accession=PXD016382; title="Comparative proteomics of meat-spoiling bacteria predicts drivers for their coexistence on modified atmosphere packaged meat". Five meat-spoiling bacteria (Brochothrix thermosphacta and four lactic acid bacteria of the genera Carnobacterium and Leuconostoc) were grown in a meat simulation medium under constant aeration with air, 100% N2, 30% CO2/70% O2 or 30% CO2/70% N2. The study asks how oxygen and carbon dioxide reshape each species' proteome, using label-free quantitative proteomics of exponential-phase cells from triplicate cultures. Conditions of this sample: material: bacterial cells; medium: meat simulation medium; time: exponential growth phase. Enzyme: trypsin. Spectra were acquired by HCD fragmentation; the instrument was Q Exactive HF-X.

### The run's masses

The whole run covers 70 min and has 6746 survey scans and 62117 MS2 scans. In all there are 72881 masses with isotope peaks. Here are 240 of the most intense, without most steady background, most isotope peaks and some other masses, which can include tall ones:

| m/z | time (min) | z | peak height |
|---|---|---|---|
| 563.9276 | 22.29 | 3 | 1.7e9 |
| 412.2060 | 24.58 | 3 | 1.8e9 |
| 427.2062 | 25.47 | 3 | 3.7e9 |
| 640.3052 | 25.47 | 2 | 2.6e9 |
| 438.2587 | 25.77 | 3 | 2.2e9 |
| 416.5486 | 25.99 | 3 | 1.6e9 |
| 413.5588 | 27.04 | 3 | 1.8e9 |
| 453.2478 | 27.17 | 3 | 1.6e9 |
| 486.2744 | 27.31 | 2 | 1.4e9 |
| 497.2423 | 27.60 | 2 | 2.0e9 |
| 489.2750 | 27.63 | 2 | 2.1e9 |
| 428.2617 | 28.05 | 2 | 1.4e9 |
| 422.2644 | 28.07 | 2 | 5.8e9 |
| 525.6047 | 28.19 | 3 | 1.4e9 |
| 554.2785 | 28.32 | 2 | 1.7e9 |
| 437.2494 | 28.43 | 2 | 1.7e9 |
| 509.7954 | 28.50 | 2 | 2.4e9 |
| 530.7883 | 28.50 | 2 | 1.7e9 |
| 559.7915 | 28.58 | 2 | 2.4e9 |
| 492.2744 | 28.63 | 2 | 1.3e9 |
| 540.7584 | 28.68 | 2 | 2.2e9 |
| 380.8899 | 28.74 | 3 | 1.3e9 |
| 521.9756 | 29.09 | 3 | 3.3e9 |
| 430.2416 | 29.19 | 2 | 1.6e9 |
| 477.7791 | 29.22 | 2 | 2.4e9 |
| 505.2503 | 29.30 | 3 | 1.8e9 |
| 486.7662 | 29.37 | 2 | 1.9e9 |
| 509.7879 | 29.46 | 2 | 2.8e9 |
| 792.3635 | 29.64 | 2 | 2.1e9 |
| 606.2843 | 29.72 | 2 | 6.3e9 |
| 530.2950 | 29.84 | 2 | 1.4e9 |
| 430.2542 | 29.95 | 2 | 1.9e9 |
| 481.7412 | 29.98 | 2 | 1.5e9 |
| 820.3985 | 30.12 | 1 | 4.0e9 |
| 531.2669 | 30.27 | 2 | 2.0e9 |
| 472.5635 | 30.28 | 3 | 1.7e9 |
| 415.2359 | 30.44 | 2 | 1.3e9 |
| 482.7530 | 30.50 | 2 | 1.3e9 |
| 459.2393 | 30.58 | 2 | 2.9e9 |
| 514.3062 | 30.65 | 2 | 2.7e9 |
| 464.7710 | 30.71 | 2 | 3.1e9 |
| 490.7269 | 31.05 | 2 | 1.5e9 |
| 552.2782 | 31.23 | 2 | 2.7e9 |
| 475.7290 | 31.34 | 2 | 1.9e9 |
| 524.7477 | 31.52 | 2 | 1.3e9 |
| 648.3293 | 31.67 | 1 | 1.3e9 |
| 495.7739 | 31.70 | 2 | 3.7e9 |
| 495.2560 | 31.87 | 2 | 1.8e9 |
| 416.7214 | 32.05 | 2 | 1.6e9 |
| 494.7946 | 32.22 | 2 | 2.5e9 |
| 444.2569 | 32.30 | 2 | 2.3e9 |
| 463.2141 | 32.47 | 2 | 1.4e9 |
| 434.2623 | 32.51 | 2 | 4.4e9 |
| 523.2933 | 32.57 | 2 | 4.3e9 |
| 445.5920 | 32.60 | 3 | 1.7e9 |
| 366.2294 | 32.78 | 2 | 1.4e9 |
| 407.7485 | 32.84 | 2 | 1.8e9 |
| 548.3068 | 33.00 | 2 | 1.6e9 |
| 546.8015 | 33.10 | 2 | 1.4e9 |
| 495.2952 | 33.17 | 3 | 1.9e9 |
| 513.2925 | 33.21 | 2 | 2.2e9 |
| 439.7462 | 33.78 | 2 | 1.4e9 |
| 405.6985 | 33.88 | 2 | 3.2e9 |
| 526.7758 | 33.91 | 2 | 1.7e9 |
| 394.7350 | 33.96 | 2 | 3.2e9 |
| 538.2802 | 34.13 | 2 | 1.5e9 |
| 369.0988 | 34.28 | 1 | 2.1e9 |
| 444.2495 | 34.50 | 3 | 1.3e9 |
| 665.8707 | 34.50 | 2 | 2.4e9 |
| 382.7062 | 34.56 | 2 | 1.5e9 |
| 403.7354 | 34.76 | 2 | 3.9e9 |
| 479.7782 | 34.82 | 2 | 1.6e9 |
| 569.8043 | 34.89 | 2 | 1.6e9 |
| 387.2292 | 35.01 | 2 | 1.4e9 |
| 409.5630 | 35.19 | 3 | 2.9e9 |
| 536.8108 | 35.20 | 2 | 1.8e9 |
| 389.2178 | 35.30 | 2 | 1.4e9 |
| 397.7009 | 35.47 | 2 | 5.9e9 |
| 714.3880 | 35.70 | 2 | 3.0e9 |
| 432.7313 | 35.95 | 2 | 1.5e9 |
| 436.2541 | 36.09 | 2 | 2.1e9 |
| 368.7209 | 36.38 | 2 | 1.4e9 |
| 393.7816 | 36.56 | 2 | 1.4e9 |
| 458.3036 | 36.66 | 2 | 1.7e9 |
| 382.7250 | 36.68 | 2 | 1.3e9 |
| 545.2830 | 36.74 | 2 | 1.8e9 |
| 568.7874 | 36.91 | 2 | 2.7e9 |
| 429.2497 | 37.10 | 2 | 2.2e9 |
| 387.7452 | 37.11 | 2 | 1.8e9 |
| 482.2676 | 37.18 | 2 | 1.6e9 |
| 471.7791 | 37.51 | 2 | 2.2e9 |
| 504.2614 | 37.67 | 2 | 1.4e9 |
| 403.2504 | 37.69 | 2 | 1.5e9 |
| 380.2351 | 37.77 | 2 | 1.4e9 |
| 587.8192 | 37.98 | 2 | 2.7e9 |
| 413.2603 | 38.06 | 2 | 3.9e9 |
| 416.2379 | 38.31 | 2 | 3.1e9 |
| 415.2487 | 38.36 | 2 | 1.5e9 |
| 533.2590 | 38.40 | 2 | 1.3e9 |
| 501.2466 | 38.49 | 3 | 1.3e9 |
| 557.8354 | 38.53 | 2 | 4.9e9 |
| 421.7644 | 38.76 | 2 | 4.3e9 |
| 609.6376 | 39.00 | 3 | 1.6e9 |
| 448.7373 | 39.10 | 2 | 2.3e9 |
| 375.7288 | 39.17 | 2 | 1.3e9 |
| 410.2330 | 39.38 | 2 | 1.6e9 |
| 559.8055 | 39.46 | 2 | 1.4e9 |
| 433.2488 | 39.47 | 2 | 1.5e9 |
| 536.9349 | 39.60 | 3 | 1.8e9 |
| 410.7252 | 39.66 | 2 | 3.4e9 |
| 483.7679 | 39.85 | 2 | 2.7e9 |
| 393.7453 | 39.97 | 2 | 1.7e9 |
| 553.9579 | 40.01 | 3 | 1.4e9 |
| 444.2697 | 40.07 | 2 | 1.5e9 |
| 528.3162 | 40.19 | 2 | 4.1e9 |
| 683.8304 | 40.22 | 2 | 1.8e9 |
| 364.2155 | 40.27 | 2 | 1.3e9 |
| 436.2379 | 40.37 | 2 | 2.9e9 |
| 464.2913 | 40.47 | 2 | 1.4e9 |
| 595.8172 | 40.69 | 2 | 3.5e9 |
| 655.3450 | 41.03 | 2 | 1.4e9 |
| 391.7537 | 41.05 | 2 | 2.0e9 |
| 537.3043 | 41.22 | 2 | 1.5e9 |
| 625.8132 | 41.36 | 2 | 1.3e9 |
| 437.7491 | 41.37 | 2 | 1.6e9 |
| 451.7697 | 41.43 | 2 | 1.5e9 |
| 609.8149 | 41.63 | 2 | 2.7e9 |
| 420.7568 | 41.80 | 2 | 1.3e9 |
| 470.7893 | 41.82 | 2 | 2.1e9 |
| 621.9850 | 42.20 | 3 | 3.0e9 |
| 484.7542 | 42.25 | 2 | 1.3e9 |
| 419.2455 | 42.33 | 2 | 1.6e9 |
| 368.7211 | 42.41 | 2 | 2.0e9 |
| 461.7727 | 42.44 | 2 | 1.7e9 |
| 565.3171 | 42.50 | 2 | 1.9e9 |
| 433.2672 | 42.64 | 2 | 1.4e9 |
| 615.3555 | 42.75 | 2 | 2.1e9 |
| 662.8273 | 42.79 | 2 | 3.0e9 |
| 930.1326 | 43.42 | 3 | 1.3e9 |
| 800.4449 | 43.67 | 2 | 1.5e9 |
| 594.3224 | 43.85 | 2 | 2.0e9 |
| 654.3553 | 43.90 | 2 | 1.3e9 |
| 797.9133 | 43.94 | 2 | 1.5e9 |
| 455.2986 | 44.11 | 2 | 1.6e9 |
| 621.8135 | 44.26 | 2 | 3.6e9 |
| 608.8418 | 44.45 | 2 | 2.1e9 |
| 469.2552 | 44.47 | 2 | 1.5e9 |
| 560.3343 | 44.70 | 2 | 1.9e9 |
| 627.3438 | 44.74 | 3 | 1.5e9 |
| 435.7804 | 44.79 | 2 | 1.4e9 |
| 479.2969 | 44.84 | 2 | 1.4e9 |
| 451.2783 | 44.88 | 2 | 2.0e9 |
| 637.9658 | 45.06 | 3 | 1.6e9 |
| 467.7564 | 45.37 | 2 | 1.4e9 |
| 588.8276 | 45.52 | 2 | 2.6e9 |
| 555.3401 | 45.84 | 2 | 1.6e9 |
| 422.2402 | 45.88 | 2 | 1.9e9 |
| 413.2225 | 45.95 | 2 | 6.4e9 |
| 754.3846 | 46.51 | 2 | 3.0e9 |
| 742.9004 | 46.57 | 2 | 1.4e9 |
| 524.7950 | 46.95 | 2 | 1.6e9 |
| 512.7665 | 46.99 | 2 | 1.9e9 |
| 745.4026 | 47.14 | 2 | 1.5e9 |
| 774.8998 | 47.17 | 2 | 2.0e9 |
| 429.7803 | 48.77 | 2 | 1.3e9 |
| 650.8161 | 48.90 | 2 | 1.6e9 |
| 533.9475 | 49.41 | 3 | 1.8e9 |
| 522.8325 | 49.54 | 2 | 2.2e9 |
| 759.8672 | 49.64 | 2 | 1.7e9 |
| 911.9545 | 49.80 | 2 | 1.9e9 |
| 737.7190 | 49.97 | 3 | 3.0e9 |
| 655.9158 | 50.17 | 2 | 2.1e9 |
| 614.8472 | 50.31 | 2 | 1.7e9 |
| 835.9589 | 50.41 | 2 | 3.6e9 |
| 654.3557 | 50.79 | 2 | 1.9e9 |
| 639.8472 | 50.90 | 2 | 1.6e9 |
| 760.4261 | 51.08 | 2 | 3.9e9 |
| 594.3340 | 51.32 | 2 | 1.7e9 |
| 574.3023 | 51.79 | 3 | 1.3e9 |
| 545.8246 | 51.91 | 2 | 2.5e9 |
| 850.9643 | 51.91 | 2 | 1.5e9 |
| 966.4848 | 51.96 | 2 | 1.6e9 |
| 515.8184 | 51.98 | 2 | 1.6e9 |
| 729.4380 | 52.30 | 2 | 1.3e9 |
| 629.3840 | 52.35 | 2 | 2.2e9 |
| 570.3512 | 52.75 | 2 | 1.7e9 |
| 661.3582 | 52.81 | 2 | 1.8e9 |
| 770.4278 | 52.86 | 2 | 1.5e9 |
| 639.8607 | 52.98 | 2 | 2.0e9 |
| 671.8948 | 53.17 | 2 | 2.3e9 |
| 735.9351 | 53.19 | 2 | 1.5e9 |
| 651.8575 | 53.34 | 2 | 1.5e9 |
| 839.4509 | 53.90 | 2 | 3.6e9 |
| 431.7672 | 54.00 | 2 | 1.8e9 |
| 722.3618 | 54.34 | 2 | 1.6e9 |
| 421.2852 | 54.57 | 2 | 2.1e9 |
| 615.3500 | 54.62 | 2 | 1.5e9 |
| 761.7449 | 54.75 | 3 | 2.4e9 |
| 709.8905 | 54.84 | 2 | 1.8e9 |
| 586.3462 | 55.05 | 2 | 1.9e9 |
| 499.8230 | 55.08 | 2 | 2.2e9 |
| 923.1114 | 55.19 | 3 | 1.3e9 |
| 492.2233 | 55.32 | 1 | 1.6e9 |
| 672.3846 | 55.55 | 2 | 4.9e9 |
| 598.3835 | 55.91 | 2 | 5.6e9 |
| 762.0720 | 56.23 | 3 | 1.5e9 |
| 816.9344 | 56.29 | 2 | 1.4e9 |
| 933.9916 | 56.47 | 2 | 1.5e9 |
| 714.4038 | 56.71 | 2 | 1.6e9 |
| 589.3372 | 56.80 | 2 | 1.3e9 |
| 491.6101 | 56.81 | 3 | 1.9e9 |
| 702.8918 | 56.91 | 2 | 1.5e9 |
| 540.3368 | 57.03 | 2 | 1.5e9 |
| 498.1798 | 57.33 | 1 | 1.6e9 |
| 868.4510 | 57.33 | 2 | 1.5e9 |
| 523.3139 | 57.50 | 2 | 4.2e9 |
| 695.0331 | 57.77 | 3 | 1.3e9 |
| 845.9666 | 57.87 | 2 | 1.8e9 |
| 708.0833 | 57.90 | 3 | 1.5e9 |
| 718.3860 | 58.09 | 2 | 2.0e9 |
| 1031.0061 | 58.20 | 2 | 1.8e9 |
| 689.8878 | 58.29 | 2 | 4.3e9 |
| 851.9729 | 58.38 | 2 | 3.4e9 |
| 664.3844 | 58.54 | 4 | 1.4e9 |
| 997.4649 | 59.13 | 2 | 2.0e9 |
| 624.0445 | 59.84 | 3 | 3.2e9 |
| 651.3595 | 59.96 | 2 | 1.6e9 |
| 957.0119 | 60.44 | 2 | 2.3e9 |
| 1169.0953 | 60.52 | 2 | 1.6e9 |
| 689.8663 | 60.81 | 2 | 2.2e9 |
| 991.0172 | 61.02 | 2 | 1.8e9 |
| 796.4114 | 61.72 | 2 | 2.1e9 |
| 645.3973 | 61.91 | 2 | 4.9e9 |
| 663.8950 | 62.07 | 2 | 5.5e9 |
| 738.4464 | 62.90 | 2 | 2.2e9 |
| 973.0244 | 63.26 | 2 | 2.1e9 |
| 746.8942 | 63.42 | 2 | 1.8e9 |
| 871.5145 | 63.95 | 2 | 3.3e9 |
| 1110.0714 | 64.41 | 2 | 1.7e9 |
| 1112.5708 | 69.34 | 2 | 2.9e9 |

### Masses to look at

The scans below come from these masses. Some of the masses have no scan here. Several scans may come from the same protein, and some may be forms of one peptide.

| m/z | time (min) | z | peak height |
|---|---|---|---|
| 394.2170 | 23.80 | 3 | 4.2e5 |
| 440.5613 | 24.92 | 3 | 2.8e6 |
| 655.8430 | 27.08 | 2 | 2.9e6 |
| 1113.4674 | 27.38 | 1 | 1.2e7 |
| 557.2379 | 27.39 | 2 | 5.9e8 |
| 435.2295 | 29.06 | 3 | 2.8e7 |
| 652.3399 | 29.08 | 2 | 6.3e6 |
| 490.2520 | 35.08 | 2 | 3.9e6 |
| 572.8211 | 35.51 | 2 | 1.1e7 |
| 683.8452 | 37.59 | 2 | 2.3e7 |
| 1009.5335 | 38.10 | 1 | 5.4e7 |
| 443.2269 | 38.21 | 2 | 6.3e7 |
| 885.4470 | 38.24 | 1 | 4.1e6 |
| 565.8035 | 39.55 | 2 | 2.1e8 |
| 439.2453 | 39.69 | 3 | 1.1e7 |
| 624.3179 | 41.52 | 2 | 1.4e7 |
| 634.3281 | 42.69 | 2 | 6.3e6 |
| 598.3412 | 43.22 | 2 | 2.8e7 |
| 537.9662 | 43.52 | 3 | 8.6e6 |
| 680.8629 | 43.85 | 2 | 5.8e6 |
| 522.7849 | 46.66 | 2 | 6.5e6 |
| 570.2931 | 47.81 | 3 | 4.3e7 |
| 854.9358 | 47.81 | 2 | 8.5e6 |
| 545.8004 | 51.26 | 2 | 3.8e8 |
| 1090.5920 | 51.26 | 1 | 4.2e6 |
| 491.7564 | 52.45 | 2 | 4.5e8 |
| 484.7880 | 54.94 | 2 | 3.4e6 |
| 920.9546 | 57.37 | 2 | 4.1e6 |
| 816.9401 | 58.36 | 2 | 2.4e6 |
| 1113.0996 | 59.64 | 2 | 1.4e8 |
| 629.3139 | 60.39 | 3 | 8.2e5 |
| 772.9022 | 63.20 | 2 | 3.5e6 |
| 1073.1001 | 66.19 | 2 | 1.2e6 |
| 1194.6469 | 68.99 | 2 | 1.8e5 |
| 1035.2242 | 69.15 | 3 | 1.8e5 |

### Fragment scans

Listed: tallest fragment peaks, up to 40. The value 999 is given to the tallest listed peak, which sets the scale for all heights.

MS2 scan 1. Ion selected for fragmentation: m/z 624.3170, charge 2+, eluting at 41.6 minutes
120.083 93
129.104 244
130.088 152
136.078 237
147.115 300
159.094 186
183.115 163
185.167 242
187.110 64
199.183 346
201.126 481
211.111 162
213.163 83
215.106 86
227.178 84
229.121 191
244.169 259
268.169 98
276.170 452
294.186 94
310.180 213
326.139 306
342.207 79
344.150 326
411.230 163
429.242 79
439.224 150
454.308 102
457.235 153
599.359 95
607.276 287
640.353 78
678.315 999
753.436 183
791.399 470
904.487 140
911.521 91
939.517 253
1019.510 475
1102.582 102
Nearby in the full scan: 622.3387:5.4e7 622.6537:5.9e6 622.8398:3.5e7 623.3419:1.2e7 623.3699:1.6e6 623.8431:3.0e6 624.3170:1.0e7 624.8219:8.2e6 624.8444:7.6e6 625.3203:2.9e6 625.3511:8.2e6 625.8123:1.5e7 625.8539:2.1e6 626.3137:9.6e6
Hits: {"EVDLIASEDTR": "secure, 99%"}
Protein: Ribosomal RNA small subunit methyltransferase I (rsmI, A0AAW8R5R4)
What each peak is: y2 276.170, y5 607.276, y6 678.315, y7 791.399, y8 904.487, y9 1019.510, b2 229.121, b3 344.150, b4 457.235, b2-H2O 211.111, b3-H2O 326.139, b4-H2O 439.224, a2 201.126, a4 429.242, int VD-CO 187.110, int LI-CO 199.183, int VD 215.106, int LI 227.178, int DLI 342.207

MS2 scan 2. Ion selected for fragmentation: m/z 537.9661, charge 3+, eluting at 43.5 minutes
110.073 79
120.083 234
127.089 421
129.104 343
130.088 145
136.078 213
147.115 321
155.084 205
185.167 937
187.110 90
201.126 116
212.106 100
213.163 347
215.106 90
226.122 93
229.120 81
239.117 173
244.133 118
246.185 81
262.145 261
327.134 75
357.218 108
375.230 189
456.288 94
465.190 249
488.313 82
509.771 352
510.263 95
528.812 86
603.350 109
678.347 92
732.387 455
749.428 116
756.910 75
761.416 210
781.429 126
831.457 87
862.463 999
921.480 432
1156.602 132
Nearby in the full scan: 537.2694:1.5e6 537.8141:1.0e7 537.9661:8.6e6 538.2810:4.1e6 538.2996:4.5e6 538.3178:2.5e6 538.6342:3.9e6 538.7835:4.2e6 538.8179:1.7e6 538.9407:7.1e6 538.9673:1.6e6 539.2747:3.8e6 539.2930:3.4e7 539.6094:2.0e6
Hits: {"VDKLPNNVEEDLVK": "secure, 99%"}
Protein: Mga helix-turn-helix domain-containing protein (CKN69_03210, A0A7Z8D0V1)
What each peak is: y1 147.115, y2 246.185, y6 732.387, y7 831.457, y10 1156.602, y13 2+ 756.910, b2 215.106, b4 456.288, b7 781.429, y1-H2O 129.104, y1-NH3 130.088, a2 187.110, int DKL 357.218
Probable second peptide in the scan: GPGDNFIIDK, charge 2, m/z 538.28; its peaks: b2 155.084, b3 212.106, y2 262.145, b4 327.134, y3 375.230, y4 488.313, y6 749.428, y8 921.480

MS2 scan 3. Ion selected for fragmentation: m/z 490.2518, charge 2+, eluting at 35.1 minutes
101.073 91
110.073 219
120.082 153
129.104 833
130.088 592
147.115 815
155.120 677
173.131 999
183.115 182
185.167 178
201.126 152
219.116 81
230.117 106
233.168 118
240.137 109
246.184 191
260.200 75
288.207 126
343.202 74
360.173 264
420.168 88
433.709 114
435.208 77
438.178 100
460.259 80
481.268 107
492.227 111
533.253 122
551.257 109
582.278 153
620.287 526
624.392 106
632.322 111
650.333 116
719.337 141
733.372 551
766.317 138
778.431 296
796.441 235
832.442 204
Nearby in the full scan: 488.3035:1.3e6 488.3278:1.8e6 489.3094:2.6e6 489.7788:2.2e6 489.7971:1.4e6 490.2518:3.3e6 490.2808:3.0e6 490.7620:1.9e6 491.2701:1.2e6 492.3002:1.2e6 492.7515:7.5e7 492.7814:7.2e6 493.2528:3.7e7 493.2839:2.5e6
Hits: {"IFHFC(+57.02)QK": "secure, 99%"}
Protein: Mga helix-turn-helix domain-containing protein (CKN69_03210, A0A7Z8D0V1)
What each peak is: y1 147.115, y3 435.208, y4 582.278, y5 719.337, y5 2+ 360.173, y6 2+ 433.709, y1-H2O 129.104, y1-NH3 130.088, a2 233.168, immonium Q 101.073, immonium H 110.073, immonium F 120.082

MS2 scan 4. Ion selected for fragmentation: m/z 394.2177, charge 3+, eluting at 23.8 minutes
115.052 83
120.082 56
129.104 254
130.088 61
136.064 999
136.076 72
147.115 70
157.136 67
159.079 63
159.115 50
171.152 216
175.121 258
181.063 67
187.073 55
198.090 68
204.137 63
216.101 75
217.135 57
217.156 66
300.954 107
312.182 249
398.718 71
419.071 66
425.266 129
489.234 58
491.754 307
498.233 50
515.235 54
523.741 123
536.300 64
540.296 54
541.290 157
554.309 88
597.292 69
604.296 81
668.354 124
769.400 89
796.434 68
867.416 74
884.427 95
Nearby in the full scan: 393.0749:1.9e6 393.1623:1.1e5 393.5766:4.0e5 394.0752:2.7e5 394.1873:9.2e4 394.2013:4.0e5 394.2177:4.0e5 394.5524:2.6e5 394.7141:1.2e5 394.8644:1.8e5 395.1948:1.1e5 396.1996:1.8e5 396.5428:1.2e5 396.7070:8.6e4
Hits: {"VVGEAKETYGK": "secure, 99%"}
Protein: CsbD family protein (CKN69_00095, A0A2R7ZWJ2)
What each peak is: y1 147.115, y2 204.137, y5 597.292, y7 796.434, y7 2+ 398.718, y9 2+ 491.754, y10 2+ 541.290, y1-H2O 129.104, y1-NH3 130.088, a2 171.152, immonium Y 136.076

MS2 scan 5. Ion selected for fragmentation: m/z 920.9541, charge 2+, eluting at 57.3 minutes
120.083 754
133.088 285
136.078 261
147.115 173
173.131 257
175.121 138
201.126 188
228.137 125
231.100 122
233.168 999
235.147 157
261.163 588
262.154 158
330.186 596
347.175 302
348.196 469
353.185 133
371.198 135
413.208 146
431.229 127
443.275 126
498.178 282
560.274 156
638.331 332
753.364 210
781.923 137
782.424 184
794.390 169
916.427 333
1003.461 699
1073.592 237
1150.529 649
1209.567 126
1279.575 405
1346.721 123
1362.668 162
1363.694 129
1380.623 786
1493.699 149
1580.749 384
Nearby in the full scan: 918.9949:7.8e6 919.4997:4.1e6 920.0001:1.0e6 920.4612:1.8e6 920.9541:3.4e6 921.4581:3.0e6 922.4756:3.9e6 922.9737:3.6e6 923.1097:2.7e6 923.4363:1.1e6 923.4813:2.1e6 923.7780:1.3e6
Hits: {"FISITEFSYDNYVSR": "secure, 99%"}
Protein: Mga helix-turn-helix domain-containing protein (CKN69_03210, A0A7Z8D0V1)
What each peak is: y1 175.121, y2 262.154, y5 638.331, y6 753.364, y7 916.427, y8 1003.461, y9 1150.529, y10 1279.575, y11 1380.623, y12 1493.699, y13 1580.749, b2 261.163, b3 348.196, b3-H2O 330.186, b4-H2O 443.275, a2 233.168, int IS-CO 173.131, int IS 201.126, int TE 231.100, immonium F 120.083, immonium Y 136.078

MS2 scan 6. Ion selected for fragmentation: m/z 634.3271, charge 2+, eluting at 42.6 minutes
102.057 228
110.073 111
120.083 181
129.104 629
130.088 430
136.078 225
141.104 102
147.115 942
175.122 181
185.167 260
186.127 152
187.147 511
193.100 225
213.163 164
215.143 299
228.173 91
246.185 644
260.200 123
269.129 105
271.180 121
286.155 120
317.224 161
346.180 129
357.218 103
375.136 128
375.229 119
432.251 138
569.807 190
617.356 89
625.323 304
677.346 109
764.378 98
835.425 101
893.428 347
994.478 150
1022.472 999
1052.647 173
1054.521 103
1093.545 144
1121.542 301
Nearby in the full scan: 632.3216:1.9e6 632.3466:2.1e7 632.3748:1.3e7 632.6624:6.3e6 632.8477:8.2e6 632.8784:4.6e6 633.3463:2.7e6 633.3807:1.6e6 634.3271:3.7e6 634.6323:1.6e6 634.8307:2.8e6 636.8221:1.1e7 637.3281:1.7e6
Hits: {"ERFPFSEEVK": "secure, 99%"}
Protein: Mga helix-turn-helix domain-containing protein (CKN69_03210, A0A7Z8D0V1)
What each peak is: y1 147.115, y2 246.185, y3 375.229, y7 835.425, y9 2+ 569.807, b2 286.155, b5 677.346, b6 764.378, b7 893.428, b8 1022.472, b9 1121.542, y1-H2O 129.104, y1-NH3 130.088, y2-H2O 228.173, y3-H2O 357.218, b2-NH3 269.129, a1 102.057, a8 994.478, a9 1093.545, p-H2O 2+ 625.323, immonium F 120.083

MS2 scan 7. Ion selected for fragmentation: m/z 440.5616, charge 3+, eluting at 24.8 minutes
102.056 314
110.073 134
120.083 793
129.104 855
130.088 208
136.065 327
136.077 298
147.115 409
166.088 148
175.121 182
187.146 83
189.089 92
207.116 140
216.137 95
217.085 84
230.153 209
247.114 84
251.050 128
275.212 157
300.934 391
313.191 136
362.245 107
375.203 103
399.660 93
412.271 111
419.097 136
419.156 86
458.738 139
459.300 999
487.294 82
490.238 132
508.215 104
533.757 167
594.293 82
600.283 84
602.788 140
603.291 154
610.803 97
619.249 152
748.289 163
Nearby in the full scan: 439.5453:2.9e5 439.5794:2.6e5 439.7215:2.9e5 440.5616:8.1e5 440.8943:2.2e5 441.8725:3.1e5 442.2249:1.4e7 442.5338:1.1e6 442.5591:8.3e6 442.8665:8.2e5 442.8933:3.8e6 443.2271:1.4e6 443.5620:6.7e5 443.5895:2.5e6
Hits: {"VM(+15.99)DEQELPSKK": "secure, 99%"}
Protein: Ribosomal RNA small subunit methyltransferase I (rsmI, A0AAW8R5R4)
What each peak is: y1 147.115, y2 275.212, y3 362.245, y4 459.300, y4 2+ 230.153, y10 2+ 610.803, b2 247.114, b5 619.249, b6 748.289, y1-H2O 129.104, y1-NH3 130.088, int PSK 313.191, immonium E 102.056

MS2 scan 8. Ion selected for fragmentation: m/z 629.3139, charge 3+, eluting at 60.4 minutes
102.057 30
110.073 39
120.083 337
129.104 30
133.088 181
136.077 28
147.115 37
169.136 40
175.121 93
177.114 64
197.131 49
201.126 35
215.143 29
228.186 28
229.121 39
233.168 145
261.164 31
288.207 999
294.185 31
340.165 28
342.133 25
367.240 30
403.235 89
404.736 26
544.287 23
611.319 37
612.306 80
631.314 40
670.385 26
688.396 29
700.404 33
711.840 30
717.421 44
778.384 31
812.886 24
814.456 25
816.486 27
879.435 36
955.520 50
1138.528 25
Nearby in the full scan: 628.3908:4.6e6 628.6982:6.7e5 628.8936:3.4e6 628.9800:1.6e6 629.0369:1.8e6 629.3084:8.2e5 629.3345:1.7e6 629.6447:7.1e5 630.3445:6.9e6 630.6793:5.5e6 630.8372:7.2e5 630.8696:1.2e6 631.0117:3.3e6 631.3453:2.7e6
Hits: {"FLTTHFMQTFSSYFK selected as M+1": "secure, 99%"}
Protein: Mga helix-turn-helix domain-containing protein (CKN69_03210, A0A7Z8D0V1)
What each peak is: y1 147.115, y2 294.185, y4 544.287, y5 631.314, y6 778.384, y7 879.435, y9 1138.528, y11 2+ 711.840, y13 2+ 812.886, b2 261.164, y1-H2O 129.104, a2 233.168, int TTH 340.165, immonium H 110.073, immonium F 120.083, immonium Y 136.077

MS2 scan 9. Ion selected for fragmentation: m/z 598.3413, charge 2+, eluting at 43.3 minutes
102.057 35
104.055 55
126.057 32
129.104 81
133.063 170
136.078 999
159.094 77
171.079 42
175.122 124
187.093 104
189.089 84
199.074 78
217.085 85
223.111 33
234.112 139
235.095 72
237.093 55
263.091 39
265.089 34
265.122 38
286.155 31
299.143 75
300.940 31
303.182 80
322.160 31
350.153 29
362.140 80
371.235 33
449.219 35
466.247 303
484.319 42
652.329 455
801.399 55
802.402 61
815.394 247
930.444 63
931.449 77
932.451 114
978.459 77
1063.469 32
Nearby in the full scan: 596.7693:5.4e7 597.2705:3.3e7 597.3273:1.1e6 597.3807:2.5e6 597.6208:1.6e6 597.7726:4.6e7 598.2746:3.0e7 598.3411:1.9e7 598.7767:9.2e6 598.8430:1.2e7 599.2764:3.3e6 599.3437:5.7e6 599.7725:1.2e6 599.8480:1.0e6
Hits: {"LKEILTTYTN": "probable, 90%"}
Protein: Uncharacterized protein (CKN69_10135, A0A7Z8CZ11)
What each peak is: y1 133.063, y2 234.112, b3 371.235, b4 484.319, y2-NH3 217.085, immonium Y 136.078

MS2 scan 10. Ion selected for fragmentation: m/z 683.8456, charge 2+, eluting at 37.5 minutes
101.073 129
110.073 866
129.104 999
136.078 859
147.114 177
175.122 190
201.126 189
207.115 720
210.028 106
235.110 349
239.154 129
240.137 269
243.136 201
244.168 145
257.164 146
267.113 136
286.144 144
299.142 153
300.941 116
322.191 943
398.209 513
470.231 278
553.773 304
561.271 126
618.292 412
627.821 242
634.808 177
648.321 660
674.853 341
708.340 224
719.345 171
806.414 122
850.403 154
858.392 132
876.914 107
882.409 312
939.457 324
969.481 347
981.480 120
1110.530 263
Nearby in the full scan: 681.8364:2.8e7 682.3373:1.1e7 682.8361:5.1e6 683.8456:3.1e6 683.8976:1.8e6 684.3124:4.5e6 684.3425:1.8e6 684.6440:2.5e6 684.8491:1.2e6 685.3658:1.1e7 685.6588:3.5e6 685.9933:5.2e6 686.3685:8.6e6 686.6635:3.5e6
Hits: {"KQEVYSAYHEL": "secure, 99%"}
Protein: Ribosomal RNA small subunit methyltransferase I (rsmI, A0AAW8R5R4)
What each peak is: y3 398.209, y4 561.271, y6 719.345, y7 882.409, y8 981.480, y9 1110.530, b2 257.164, b7 806.414, b8 969.481, b9 2+ 553.773, b10 2+ 618.292, y2-H2O 243.136, b2-H2O 239.154, b2-NH3 240.137, int AY-CO 207.115, int AY 235.110, int HE 267.113, immonium Q 101.073, immonium H 110.073, immonium Y 136.078

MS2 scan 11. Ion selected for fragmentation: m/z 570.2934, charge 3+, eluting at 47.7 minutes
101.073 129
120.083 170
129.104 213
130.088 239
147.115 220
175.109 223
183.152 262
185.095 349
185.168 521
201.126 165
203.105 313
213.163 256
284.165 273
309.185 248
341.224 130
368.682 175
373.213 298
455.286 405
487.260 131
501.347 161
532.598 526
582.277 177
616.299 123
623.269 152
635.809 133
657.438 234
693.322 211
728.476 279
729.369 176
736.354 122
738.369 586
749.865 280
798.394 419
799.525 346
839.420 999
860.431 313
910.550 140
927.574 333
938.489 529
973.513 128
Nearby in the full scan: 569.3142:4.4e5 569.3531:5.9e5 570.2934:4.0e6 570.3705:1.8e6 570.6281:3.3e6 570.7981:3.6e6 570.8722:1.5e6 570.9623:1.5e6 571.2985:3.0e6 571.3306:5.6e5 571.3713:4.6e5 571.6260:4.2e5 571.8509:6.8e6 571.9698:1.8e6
Hits: {"LPLDC(+57.02)HLMIENPEK": "secure, 99%"}
Protein: Ribulose-phosphate 3-epimerase (rpe, A0A2R8A0M6)
What each peak is: y1 147.115, y3 373.213, y4 487.260, y5 616.299, y7 860.431, y8 973.513, y10 2+ 635.809, y11 2+ 693.322, y12 2+ 749.865, y13 2+ 798.394, y13 3+ 532.598, b6 736.354, b6 2+ 368.682, y1-H2O 129.104, y1-NH3 130.088, a2 183.152, int PLDC(+57.02)H 623.269

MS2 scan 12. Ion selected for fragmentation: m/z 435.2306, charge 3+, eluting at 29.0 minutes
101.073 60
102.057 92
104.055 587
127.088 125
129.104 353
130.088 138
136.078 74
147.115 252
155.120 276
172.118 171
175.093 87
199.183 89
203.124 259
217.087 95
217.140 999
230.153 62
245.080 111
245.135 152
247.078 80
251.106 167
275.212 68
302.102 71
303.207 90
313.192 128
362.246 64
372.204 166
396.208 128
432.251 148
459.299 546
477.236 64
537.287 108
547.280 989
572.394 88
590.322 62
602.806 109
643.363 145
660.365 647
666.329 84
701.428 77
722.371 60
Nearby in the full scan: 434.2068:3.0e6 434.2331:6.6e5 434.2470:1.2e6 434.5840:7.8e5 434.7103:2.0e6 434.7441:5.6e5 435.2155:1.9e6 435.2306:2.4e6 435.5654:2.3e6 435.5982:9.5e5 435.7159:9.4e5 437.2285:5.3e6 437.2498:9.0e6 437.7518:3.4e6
Relative to scan 7, this peptide measures about 15.99 Da lighter. Recurring here: that scan's y1, y2, y3, y4 and y4 2+. Moved by the same mass, divided by the ion's charge: that scan's y10 2+ to 602.806.
Hits: {"VMDEQELPSKK": "secure, 99%"}
Protein: Ribosomal RNA small subunit methyltransferase I (rsmI, A0AAW8R5R4)
What each peak is: y1 147.115, y2 275.212, y3 362.246, y4 459.299, y4 2+ 230.153, y6 701.428, y9 2+ 537.287, y10 2+ 602.806, y1-H2O 129.104, y1-NH3 130.088, a2 203.124, int PSK 313.192, immonium Q 101.073, immonium E 102.057, immonium M 104.055

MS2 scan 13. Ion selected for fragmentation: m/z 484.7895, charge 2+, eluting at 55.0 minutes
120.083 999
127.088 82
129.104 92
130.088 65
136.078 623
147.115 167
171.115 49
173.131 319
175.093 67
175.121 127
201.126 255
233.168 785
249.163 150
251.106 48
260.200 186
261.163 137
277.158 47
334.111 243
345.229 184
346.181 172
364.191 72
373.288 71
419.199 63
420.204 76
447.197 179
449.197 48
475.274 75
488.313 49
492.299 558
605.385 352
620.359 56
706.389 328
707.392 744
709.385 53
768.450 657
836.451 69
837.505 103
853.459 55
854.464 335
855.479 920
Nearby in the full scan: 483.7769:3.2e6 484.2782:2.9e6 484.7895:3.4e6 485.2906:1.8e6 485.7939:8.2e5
Hits: {"ISYLFGIR": "secure, 99%"}
Protein: Mga helix-turn-helix domain-containing protein (CKN69_03210, A0A7Z8D0V1)
What each peak is: y1 175.121, y3 345.229, y4 492.299, y5 605.385, y6 768.450, y7 855.479, b2 201.126, b3 364.191, y4-NH3 475.274, b3-H2O 346.181, a2 173.131, int GI 171.115, int YL-CO 249.163, int SY 251.106, int YL 277.158, immonium F 120.083, immonium Y 136.078
Probable second peptide in the scan: LFSMDIIK, charge 2, m/z 483.78; its peaks: y1 147.115, y2 260.200, b2 261.163, y3 373.288, y4 488.313, y6 706.389, y7 853.459

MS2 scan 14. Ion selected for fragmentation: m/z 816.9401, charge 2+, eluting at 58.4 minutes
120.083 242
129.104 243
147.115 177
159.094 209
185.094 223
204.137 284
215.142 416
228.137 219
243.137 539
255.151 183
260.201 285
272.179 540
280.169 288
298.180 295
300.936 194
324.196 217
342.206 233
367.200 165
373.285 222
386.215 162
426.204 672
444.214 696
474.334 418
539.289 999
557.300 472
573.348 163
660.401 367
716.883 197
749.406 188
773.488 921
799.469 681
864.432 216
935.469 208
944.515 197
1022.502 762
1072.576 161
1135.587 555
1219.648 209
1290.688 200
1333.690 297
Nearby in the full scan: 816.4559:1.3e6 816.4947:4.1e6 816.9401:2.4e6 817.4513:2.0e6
Hits: {"ISPSILSADFANLER": "probable, 90%"}
Protein: Ribulose-phosphate 3-epimerase (rpe, A0A2R8A0M6)
What each peak is: y6 749.406, y7 864.432, y8 935.469, y9 1022.502, y10 1135.587, y13 2+ 716.883, b3 298.180, b3-H2O 280.169, b4-H2O 367.200, immonium F 120.083

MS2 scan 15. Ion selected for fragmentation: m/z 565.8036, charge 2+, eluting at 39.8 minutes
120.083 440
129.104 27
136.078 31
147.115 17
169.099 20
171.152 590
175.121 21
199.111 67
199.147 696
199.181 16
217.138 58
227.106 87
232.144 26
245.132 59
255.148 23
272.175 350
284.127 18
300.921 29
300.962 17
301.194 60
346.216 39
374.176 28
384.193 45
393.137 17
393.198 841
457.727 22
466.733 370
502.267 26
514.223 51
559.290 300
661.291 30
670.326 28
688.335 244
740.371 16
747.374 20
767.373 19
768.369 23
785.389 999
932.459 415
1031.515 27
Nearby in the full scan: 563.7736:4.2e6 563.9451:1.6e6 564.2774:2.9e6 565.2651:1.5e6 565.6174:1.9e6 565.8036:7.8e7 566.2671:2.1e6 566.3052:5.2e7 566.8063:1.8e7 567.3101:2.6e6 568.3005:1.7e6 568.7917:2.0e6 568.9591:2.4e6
Hits: {"VVFPEGTEPR": "secure, 99%"}
Protein: Phosphate acetyltransferase (pta, A0A2R8A322)
What each peak is: y1 175.121, y2 272.175, y4 502.267, y5 559.290, y6 688.335, y7 785.389, y7 2+ 393.198, y8 932.459, y8 2+ 466.733, b2 199.147, b3 346.216, y2-NH3 255.148, y3-NH3 384.193, y6-H2O 670.326, y7-H2O 767.373, y7-NH3 768.369, y8-H2O 2+ 457.727, a2 171.152, int PE-CO 199.111, int FP-CO 217.138, int PE 227.106, int FP 245.132, int PEG 284.127, int FPE 374.176, int PEGTE 514.223, immonium F 120.083

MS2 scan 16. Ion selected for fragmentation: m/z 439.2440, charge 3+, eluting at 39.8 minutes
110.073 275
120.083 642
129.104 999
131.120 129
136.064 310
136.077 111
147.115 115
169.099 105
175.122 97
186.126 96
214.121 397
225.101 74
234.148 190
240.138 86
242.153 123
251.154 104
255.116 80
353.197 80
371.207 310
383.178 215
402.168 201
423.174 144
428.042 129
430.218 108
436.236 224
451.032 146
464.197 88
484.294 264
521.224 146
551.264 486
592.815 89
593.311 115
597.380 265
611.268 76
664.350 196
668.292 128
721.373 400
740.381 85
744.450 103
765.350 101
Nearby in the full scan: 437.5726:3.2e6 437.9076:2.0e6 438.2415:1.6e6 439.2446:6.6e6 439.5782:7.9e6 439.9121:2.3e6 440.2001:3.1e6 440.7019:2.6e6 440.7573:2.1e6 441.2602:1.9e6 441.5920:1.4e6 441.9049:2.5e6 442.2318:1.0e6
Hits: {"IQENSFLLHSK": "secure, 99%"}
Protein: Mga helix-turn-helix domain-containing protein (CKN69_03210, A0A7Z8D0V1)
What each peak is: y1 147.115, y2 234.148, y3 371.207, y4 484.294, y5 597.380, y6 744.450, b2 242.153, y1-H2O 129.104, y3-H2O 353.197, y10-H2O 2+ 592.815, y10-NH3 2+ 593.311, immonium H 110.073, immonium F 120.083

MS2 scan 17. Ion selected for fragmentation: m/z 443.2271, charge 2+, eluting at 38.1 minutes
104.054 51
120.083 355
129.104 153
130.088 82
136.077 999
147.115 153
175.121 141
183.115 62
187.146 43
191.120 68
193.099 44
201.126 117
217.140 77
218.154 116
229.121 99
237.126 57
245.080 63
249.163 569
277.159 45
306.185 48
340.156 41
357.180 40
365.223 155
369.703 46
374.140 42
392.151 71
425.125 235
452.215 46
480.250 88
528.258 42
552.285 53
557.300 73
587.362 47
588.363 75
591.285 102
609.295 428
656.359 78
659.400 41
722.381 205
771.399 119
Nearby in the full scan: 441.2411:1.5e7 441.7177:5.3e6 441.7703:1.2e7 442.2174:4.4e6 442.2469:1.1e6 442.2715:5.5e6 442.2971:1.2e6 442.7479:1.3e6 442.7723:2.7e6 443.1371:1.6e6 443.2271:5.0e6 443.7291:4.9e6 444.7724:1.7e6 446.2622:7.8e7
Hits: {"YIEDFAK": "secure, 99%"}
Protein: Ribulose-phosphate 3-epimerase (rpe, A0A2R8A0M6)
What each peak is: y1 147.115, y2 218.154, y3 365.223, y4 480.250, y5 609.295, y6 722.381, b2 277.159, y1-H2O 129.104, y1-NH3 130.088, y2-NH3 201.126, y5-H2O 591.285, a2 249.163, int ED 245.080, int EDF-H2O 374.140, int EDF 392.151, immonium F 120.083, immonium Y 136.077

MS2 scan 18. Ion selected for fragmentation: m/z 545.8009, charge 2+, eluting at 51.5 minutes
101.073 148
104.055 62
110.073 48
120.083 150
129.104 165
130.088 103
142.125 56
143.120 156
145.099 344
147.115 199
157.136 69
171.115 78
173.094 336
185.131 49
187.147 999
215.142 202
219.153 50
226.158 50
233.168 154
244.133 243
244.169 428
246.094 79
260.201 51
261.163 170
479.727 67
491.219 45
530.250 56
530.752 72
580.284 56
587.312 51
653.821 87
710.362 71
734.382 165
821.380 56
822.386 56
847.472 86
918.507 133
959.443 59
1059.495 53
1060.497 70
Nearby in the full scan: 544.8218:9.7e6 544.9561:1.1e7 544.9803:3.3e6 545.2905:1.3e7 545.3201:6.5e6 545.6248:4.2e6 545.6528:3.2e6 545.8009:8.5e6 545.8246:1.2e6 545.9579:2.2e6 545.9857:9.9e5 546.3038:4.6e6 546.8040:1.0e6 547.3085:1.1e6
Hits: {"TAALFDIDPK": "secure, 99%"}
Protein: Phosphate acetyltransferase (pta, A0A2R8A322)
What each peak is: y1 147.115, y2 244.169, y5 587.312, y6 734.382, y7 847.472, y8 918.507, b2 173.094, b3 244.133, y1-H2O 129.104, y1-NH3 130.088, y2-H2O 226.158, a2 145.099, int AL-CO 157.136, int AL 185.131, int LF-CO 233.168, int LF 261.163, int FDID 491.219, immonium F 120.083

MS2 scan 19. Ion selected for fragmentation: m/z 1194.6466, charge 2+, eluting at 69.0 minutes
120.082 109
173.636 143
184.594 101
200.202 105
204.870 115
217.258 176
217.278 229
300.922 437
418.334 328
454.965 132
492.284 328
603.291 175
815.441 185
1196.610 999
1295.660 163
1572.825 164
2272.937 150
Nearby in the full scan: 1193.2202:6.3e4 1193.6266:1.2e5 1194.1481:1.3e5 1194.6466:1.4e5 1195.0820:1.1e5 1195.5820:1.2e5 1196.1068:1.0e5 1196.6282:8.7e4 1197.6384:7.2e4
Hits: {"YYYLIVYLVPPEIC(+57.02)NPELK selected as M+2": "uncertain, 60%", "anything else": "uncertain, 40%"}
Protein: Mga helix-turn-helix domain-containing protein (CKN69_03210, A0A7Z8D0V1), if the peptide is right
What each peak is: y10 1196.610, y11 1295.660, b4 603.291, b6 815.441

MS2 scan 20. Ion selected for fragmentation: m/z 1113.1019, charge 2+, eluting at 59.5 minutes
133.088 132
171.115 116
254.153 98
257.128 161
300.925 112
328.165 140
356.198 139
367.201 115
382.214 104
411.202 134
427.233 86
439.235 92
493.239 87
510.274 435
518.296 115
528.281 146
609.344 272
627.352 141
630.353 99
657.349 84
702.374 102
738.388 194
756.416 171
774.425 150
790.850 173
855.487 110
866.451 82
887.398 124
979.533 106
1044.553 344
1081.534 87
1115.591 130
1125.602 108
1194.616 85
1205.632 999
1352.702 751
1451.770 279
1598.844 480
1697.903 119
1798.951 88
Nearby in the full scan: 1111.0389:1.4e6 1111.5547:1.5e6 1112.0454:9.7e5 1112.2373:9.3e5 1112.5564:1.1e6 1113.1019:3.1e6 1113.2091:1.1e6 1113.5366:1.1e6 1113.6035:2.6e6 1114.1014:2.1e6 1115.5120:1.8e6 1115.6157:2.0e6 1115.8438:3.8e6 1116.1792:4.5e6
Hits: {"VAGQATVFVFPELQSGNIGYK": "secure, 99%"}
Protein: Phosphate acetyltransferase (pta, A0A2R8A322)
What each peak is: y3 367.201, y7 738.388, y8 866.451, y9 979.533, y11 1205.632, y12 1352.702, y13 1451.770, y14 1598.844, y15 1697.903, y16 1798.951, b2 171.115, b4 356.198, b5 427.233, b6 528.281, b7 627.352, b8 774.425, b6-H2O 510.274, b7-H2O 609.344, b8-H2O 756.416, b9-H2O 855.487, int AGQ 257.128, int AGQA 328.165

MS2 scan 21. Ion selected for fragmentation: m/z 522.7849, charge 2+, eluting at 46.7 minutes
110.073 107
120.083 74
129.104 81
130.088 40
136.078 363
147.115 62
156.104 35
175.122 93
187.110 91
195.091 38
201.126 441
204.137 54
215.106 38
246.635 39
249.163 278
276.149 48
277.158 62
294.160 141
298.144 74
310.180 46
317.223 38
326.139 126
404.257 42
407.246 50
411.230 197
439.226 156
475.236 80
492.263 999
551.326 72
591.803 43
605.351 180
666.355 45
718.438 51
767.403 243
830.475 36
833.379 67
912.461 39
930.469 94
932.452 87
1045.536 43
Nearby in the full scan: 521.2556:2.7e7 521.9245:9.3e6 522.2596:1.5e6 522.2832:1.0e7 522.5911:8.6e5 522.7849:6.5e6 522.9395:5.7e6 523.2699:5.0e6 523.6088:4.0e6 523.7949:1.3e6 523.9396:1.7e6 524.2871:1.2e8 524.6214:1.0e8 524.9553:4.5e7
Hits: {"IYTDFSLGK selected as M+1": "secure, 99%"}
Protein: Mga helix-turn-helix domain-containing protein (CKN69_03210, A0A7Z8D0V1)
What each peak is: y1 147.115, y2 204.137, y3 317.223, y4 404.257, y5 551.326, y6 666.355, y7 767.403, y8 930.469, b2 277.158, y1-H2O 129.104, y1-NH3 130.088, y2-NH3 187.110, y8-H2O 912.461, a2 249.163, immonium F 120.083, immonium Y 136.078

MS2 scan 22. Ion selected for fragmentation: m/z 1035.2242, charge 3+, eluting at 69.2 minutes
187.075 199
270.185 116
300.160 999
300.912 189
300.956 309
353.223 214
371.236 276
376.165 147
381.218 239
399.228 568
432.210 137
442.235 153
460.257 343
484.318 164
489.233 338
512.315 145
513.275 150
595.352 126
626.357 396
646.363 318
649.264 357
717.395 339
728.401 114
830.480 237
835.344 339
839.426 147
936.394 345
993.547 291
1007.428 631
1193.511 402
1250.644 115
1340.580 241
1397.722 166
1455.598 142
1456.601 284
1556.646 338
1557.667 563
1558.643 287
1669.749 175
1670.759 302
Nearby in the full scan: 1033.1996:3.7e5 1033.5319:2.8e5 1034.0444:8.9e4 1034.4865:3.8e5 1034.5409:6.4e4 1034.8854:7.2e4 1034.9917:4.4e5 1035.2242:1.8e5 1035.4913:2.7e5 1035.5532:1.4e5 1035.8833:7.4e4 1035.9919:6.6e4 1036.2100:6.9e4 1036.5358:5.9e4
Hits: {"IAQELAPDVLIDGELQFDAAYIASVGQQK selected as M+1": "probable, 90%"}
Protein: Phosphate acetyltransferase (pta, A0A2R8A322)
What each peak is: y4 460.257, y6 646.363, y7 717.395, y8 830.480, y9 993.547, y12 1250.644, y13 1397.722, b4 442.235, b6 626.357, int GEL 300.160, int IASV 371.236, int LIDG 399.228

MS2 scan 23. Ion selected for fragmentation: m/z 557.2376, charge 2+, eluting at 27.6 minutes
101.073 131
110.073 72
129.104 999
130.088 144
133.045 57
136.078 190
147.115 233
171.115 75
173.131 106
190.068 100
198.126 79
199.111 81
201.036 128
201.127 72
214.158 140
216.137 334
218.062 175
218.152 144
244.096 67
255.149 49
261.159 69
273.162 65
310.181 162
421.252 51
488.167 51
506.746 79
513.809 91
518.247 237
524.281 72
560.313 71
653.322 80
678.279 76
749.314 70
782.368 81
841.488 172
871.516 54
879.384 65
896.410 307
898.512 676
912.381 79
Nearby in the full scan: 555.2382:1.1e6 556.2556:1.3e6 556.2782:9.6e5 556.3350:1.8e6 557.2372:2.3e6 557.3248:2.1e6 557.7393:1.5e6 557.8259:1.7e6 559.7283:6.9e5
Hits: {"GC(+57.02)NEEDVYK": "secure, 99%"}
Protein: Phosphate acetyltransferase (pta, A0A2R8A322)
What each peak is: y1 147.115, y2 310.181, y4 524.281, y5 653.322, y6 782.368, y7 896.410, b2 218.062, y1-H2O 129.104, y1-NH3 130.088, y7-NH3 879.384, a2 190.068, int NEED 488.167, immonium C(cam) 133.045, immonium Y 136.078
Probable second peptide in the scan: SKGPAINEVAK, charge 2, m/z 557.32; its peaks: b2 216.137, y2 218.152, b3 273.162, y5 560.313, y8 841.488, y9 898.512

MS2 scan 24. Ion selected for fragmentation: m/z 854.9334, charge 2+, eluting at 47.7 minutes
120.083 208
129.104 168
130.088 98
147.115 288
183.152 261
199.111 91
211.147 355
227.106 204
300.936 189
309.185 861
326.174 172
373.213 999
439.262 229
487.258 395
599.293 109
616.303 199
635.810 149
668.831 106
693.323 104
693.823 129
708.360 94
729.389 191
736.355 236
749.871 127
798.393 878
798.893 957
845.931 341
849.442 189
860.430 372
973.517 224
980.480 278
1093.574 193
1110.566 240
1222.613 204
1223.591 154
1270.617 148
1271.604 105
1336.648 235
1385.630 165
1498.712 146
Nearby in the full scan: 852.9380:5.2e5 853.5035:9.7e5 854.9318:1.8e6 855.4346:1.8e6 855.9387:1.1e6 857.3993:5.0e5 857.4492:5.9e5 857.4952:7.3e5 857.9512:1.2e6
The same neutral mass as scan 11, at another charge and at about the same time. Recurring here: scan 11's y4, y5, y7, y8, y10 2+, y11 2+, y12 2+ and y13 2+.
Hits: {"LPLDC(+57.02)HLMIENPEK": "secure, 99%"}
Protein: Ribulose-phosphate 3-epimerase (rpe, A0A2R8A0M6)
What each peak is: y1 147.115, y3 373.213, y4 487.258, y5 616.303, y6 729.389, y7 860.430, y8 973.517, y10 1270.617, y10 2+ 635.810, y11 1385.630, y11 2+ 693.323, y12 1498.712, y12 2+ 749.871, y13 2+ 798.393, b2 211.147, b4 439.262, b5 599.293, b6 736.355, b7 849.442, b8 980.480, b9 1093.574, b10 1222.613, b11 1336.648, b11 2+ 668.831, y1-H2O 129.104, y1-NH3 130.088, b12-H2O 2+ 708.360, a2 183.152, p-H2O 2+ 845.931, int PE-CO 199.111, int PE 227.106, int PLD 326.174, y11 2+ M+1 693.823, y13 2+ M+1 798.893

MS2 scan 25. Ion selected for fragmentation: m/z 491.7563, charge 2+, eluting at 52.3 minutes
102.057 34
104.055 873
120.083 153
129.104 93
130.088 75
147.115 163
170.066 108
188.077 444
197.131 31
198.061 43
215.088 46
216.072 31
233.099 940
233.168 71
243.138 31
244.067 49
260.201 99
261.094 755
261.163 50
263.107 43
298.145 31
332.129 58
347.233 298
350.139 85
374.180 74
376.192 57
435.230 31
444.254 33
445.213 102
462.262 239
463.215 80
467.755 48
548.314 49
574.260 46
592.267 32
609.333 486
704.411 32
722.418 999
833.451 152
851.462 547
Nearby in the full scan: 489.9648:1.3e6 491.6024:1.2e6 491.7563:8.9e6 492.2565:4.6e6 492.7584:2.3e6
Hits: {"MELFDSLK": "secure, 99%"}
Protein: Phosphate acetyltransferase (pta, A0A2R8A322)
What each peak is: y1 147.115, y2 260.201, y3 347.233, y4 462.262, y5 609.333, y6 722.418, y7 851.462, b2 261.094, b3 374.180, y1-H2O 129.104, y1-NH3 130.088, y4-H2O 444.254, y6-H2O 704.411, y7-H2O 833.451, a2 233.099, int LF-CO 233.168, int EL 243.138, int LF 261.163, int FD 263.107, int FDS-H2O 332.129, int FDS 350.139, int LFD 376.192, immonium E 102.057, immonium M 104.055, immonium F 120.083

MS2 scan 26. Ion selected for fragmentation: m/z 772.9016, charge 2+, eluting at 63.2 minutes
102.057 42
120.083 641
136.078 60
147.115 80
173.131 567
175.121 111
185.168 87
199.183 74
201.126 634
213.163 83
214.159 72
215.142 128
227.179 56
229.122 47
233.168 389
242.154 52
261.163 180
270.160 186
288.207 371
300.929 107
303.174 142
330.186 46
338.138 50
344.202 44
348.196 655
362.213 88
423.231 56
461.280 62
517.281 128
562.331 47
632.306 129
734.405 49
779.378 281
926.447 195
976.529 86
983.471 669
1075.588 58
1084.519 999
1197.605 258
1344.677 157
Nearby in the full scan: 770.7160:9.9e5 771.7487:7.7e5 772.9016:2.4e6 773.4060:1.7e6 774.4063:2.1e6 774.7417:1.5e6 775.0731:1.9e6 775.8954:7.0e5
Hits: {"SIFITGFFDNDLR": "secure, 99%"}
Protein: Heme sensor protein HssS (CKN69_07855, A0A7Z8CYC7)
What each peak is: y1 175.121, y2 288.207, y4 517.281, y5 632.306, y6 779.378, y7 926.447, y8 983.471, y9 1084.519, y10 1197.605, y11 1344.677, b2 201.126, b3 348.196, b4 461.280, b5 562.331, b3-H2O 330.186, a2 173.131, int IT 215.142, int DL 229.122, int IF-CO 233.168, int IF 261.163, int FIT-H2O 344.202, int FIT 362.213, immonium F 120.083

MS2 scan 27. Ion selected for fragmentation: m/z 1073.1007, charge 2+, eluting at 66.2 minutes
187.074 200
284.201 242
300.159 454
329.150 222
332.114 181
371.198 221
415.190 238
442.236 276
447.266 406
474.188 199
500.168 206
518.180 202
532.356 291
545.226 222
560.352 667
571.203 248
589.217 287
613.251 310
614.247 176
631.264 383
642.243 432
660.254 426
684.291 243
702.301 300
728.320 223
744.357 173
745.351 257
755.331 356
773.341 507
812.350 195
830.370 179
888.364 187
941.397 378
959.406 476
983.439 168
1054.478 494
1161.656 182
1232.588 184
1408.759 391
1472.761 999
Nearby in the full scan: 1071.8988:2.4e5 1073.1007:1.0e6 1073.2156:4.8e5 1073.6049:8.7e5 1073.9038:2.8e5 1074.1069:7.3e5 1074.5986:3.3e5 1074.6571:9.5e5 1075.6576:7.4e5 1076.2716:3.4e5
Hits: {"GILYLIPTPIGNLEDM(+15.99)TLR": "uncertain, 60%", "anything else": "uncertain, 40%"}
Protein: Ribosomal RNA small subunit methyltransferase I (rsmI, A0AAW8R5R4), if the peptide is right
What each peak is: y13 1472.761, b3 284.201, b4 447.266, b5 560.352

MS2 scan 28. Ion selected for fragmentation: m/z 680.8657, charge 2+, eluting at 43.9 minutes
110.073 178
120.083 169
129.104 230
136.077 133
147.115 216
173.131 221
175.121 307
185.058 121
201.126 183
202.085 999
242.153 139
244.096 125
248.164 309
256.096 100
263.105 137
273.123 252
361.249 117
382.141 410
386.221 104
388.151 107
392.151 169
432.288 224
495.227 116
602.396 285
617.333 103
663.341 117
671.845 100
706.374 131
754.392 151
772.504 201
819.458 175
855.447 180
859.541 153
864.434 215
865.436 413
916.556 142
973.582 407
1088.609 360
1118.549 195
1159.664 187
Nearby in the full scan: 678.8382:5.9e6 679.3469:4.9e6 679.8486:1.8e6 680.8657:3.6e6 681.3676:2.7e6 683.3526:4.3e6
Hits: {"SNADGGSGLGLAITK": "secure, 99%"}
Protein: Heme sensor protein HssS (CKN69_07855, A0A7Z8CYC7)
What each peak is: y1 147.115, y2 248.164, y3 361.249, y4 432.288, y6 602.396, y8 772.504, y9 859.541, y10 916.556, y11 973.582, y12 1088.609, b2 202.085, b3 273.123, b4 388.151, y1-H2O 129.104, b2-NH3 185.058, b3-NH3 256.096, int GLA 242.153, int ADG 244.096
Probable second peptide in the scan: FDELTHDLVDR, charge 2, m/z 680.34; its peaks: y1 175.121, b2 263.105, b3 392.151, y5 617.333, y6 754.392, y7 855.447

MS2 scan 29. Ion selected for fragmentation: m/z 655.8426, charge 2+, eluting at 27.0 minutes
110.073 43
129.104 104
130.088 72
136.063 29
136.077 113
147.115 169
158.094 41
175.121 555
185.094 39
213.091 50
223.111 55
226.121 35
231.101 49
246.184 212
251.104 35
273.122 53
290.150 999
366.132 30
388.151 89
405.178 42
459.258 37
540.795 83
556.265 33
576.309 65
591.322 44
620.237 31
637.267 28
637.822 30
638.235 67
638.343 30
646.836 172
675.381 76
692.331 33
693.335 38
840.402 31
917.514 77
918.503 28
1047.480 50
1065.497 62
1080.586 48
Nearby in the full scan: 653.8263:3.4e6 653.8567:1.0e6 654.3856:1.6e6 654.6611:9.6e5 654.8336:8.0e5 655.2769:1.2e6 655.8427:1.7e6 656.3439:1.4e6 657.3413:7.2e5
Hits: {"ETYGK(+57.02)VTNDVK": "favoured, 75%", "anything else": "outside chance, 25%"}
Protein: CsbD family protein (CKN69_00095, A0A2R7ZWJ2), if the peptide is right
What each peak is: y1 147.115, y2 246.184, y5 576.309, y6 675.381, y8 917.514, y8 2+ 459.258, y9 1080.586, y9 2+ 540.795, y10 2+ 591.322, b2 231.101, b9 1065.497, y1-H2O 129.104, y1-NH3 130.088, b2-H2O 213.091, b9-H2O 1047.480, p-H2O 2+ 646.836, immonium Y 136.077

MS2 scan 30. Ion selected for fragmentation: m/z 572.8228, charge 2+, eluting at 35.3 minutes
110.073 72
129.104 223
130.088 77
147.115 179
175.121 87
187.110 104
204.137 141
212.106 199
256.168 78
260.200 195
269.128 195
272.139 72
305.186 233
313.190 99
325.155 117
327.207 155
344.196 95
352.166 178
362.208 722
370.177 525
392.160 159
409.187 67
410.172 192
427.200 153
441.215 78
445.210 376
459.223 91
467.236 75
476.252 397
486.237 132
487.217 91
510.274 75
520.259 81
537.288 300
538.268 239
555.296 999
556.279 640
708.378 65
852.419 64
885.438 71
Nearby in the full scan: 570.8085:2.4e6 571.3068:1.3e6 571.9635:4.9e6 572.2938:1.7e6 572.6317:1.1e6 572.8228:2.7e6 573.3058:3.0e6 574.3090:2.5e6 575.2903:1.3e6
Hits: {"GAVEDKLGDIK": "uncertain, 60%", "anything else": "uncertain, 40%"}
Protein: CsbD family protein (CKN69_00095, A0A2R7ZWJ2), if the peptide is right
What each peak is: y1 147.115, y2 260.200, b9 885.438, y1-NH3 130.088

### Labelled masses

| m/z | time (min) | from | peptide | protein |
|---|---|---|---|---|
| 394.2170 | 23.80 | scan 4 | VVGEAKETYGK | CsbD family protein (A0A2R7ZWJ2) |
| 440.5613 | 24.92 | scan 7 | VM(+15.99)DEQELPSKK | rsmI |
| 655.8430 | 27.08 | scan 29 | ETYGK(+57.02)VTNDVK (uncertain) | CsbD family protein (A0A2R7ZWJ2), if the peptide is right |
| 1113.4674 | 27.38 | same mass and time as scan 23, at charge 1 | GC(+57.02)NEEDVYK | pta |
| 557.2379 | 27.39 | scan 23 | GC(+57.02)NEEDVYK | pta |
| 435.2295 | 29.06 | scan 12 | VMDEQELPSKK | rsmI |
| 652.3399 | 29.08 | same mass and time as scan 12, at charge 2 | VMDEQELPSKK | rsmI |
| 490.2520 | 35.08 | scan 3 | IFHFC(+57.02)QK | Mga helix-turn-helix domain-containing protein (A0A7Z8D0V1) |
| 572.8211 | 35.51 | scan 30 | GAVEDKLGDIK (uncertain) | CsbD family protein (A0A2R7ZWJ2), if the peptide is right |
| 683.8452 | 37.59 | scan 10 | KQEVYSAYHEL | rsmI |
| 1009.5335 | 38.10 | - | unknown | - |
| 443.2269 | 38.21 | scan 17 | YIEDFAK | rpe |
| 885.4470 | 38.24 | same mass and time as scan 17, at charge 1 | YIEDFAK | rpe |
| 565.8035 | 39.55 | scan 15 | VVFPEGTEPR | pta |
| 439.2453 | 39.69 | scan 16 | IQENSFLLHSK | Mga helix-turn-helix domain-containing protein (A0A7Z8D0V1) |
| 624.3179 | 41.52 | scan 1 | EVDLIASEDTR | rsmI |
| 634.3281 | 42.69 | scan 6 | ERFPFSEEVK | Mga helix-turn-helix domain-containing protein (A0A7Z8D0V1) |
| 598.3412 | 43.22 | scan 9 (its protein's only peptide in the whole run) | LKEILTTYTN | Uncharacterized protein (A0A7Z8CZ11) (rests on one peptide) |
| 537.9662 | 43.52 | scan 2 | VDKLPNNVEEDLVK | Mga helix-turn-helix domain-containing protein (A0A7Z8D0V1) |
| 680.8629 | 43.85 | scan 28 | SNADGGSGLGLAITK | Heme sensor protein HssS (A0A7Z8CYC7) |
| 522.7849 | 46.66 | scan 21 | IYTDFSLGK selected as M+1 | Mga helix-turn-helix domain-containing protein (A0A7Z8D0V1) |
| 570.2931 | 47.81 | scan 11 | LPLDC(+57.02)HLMIENPEK | rpe |
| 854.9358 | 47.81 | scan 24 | LPLDC(+57.02)HLMIENPEK | rpe |
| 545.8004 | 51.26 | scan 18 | TAALFDIDPK | pta |
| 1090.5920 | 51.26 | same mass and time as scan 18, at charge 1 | TAALFDIDPK | pta |
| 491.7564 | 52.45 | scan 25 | MELFDSLK | pta |
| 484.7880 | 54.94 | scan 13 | ISYLFGIR | Mga helix-turn-helix domain-containing protein (A0A7Z8D0V1) |
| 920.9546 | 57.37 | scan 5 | FISITEFSYDNYVSR | Mga helix-turn-helix domain-containing protein (A0A7Z8D0V1) |
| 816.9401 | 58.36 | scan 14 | ISPSILSADFANLER | rpe |
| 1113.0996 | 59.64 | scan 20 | VAGQATVFVFPELQSGNIGYK | pta |
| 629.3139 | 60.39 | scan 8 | FLTTHFMQTFSSYFK selected as M+1 | Mga helix-turn-helix domain-containing protein (A0A7Z8D0V1) |
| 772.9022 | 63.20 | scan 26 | SIFITGFFDNDLR | Heme sensor protein HssS (A0A7Z8CYC7) |
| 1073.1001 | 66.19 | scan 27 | GILYLIPTPIGNLEDM(+15.99)TLR (uncertain) | rsmI, if the peptide is right |
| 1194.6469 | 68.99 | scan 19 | YYYLIVYLVPPEIC(+57.02)NPELK selected as M+2 (uncertain) | Mga helix-turn-helix domain-containing protein (A0A7Z8D0V1), if the peptide is right |
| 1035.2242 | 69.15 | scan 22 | IAQELAPDVLIDGELQFDAAYIASVGQQK selected as M+1 | pta |

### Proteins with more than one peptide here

- Scans 1, 7, 10 and 12: 3 peptides of Ribosomal RNA small subunit methyltransferase I (rsmI, A0AAW8R5R4). These scans cover residues 39-49, 259-269 and 282-292 of its 292 residues. Scan 27 may belong here too.
- Scans 2, 3, 5, 6, 8, 13, 16 and 21: 8 peptides of Mga helix-turn-helix domain-containing protein (CKN69_03210, A0A7Z8D0V1). These scans cover residues 106-120, 169-178, 204-211, 215-225, 290-318, 353-359 and 403-411 of its 426 residues. Scan 19 may belong here too.
- Scans 11, 14, 17 and 24: 3 peptides of Ribulose-phosphate 3-epimerase (rpe, A0A2R8A0M6). These scans cover residues 3-17 and 59-79 of its 217 residues.
- Scans 15, 18, 20, 22, 23 and 25: 6 peptides of Phosphate acetyltransferase (pta, A0A2R8A322). These scans cover residues 1-8, 18-27, 189-198, 224-252, 258-278 and 306-314 of its 326 residues.
- Scans 26 and 28: 2 peptides of Heme sensor protein HssS (CKN69_07855, A0A7Z8CYC7). These scans cover residues 120-132 and 416-430 of its 458 residues.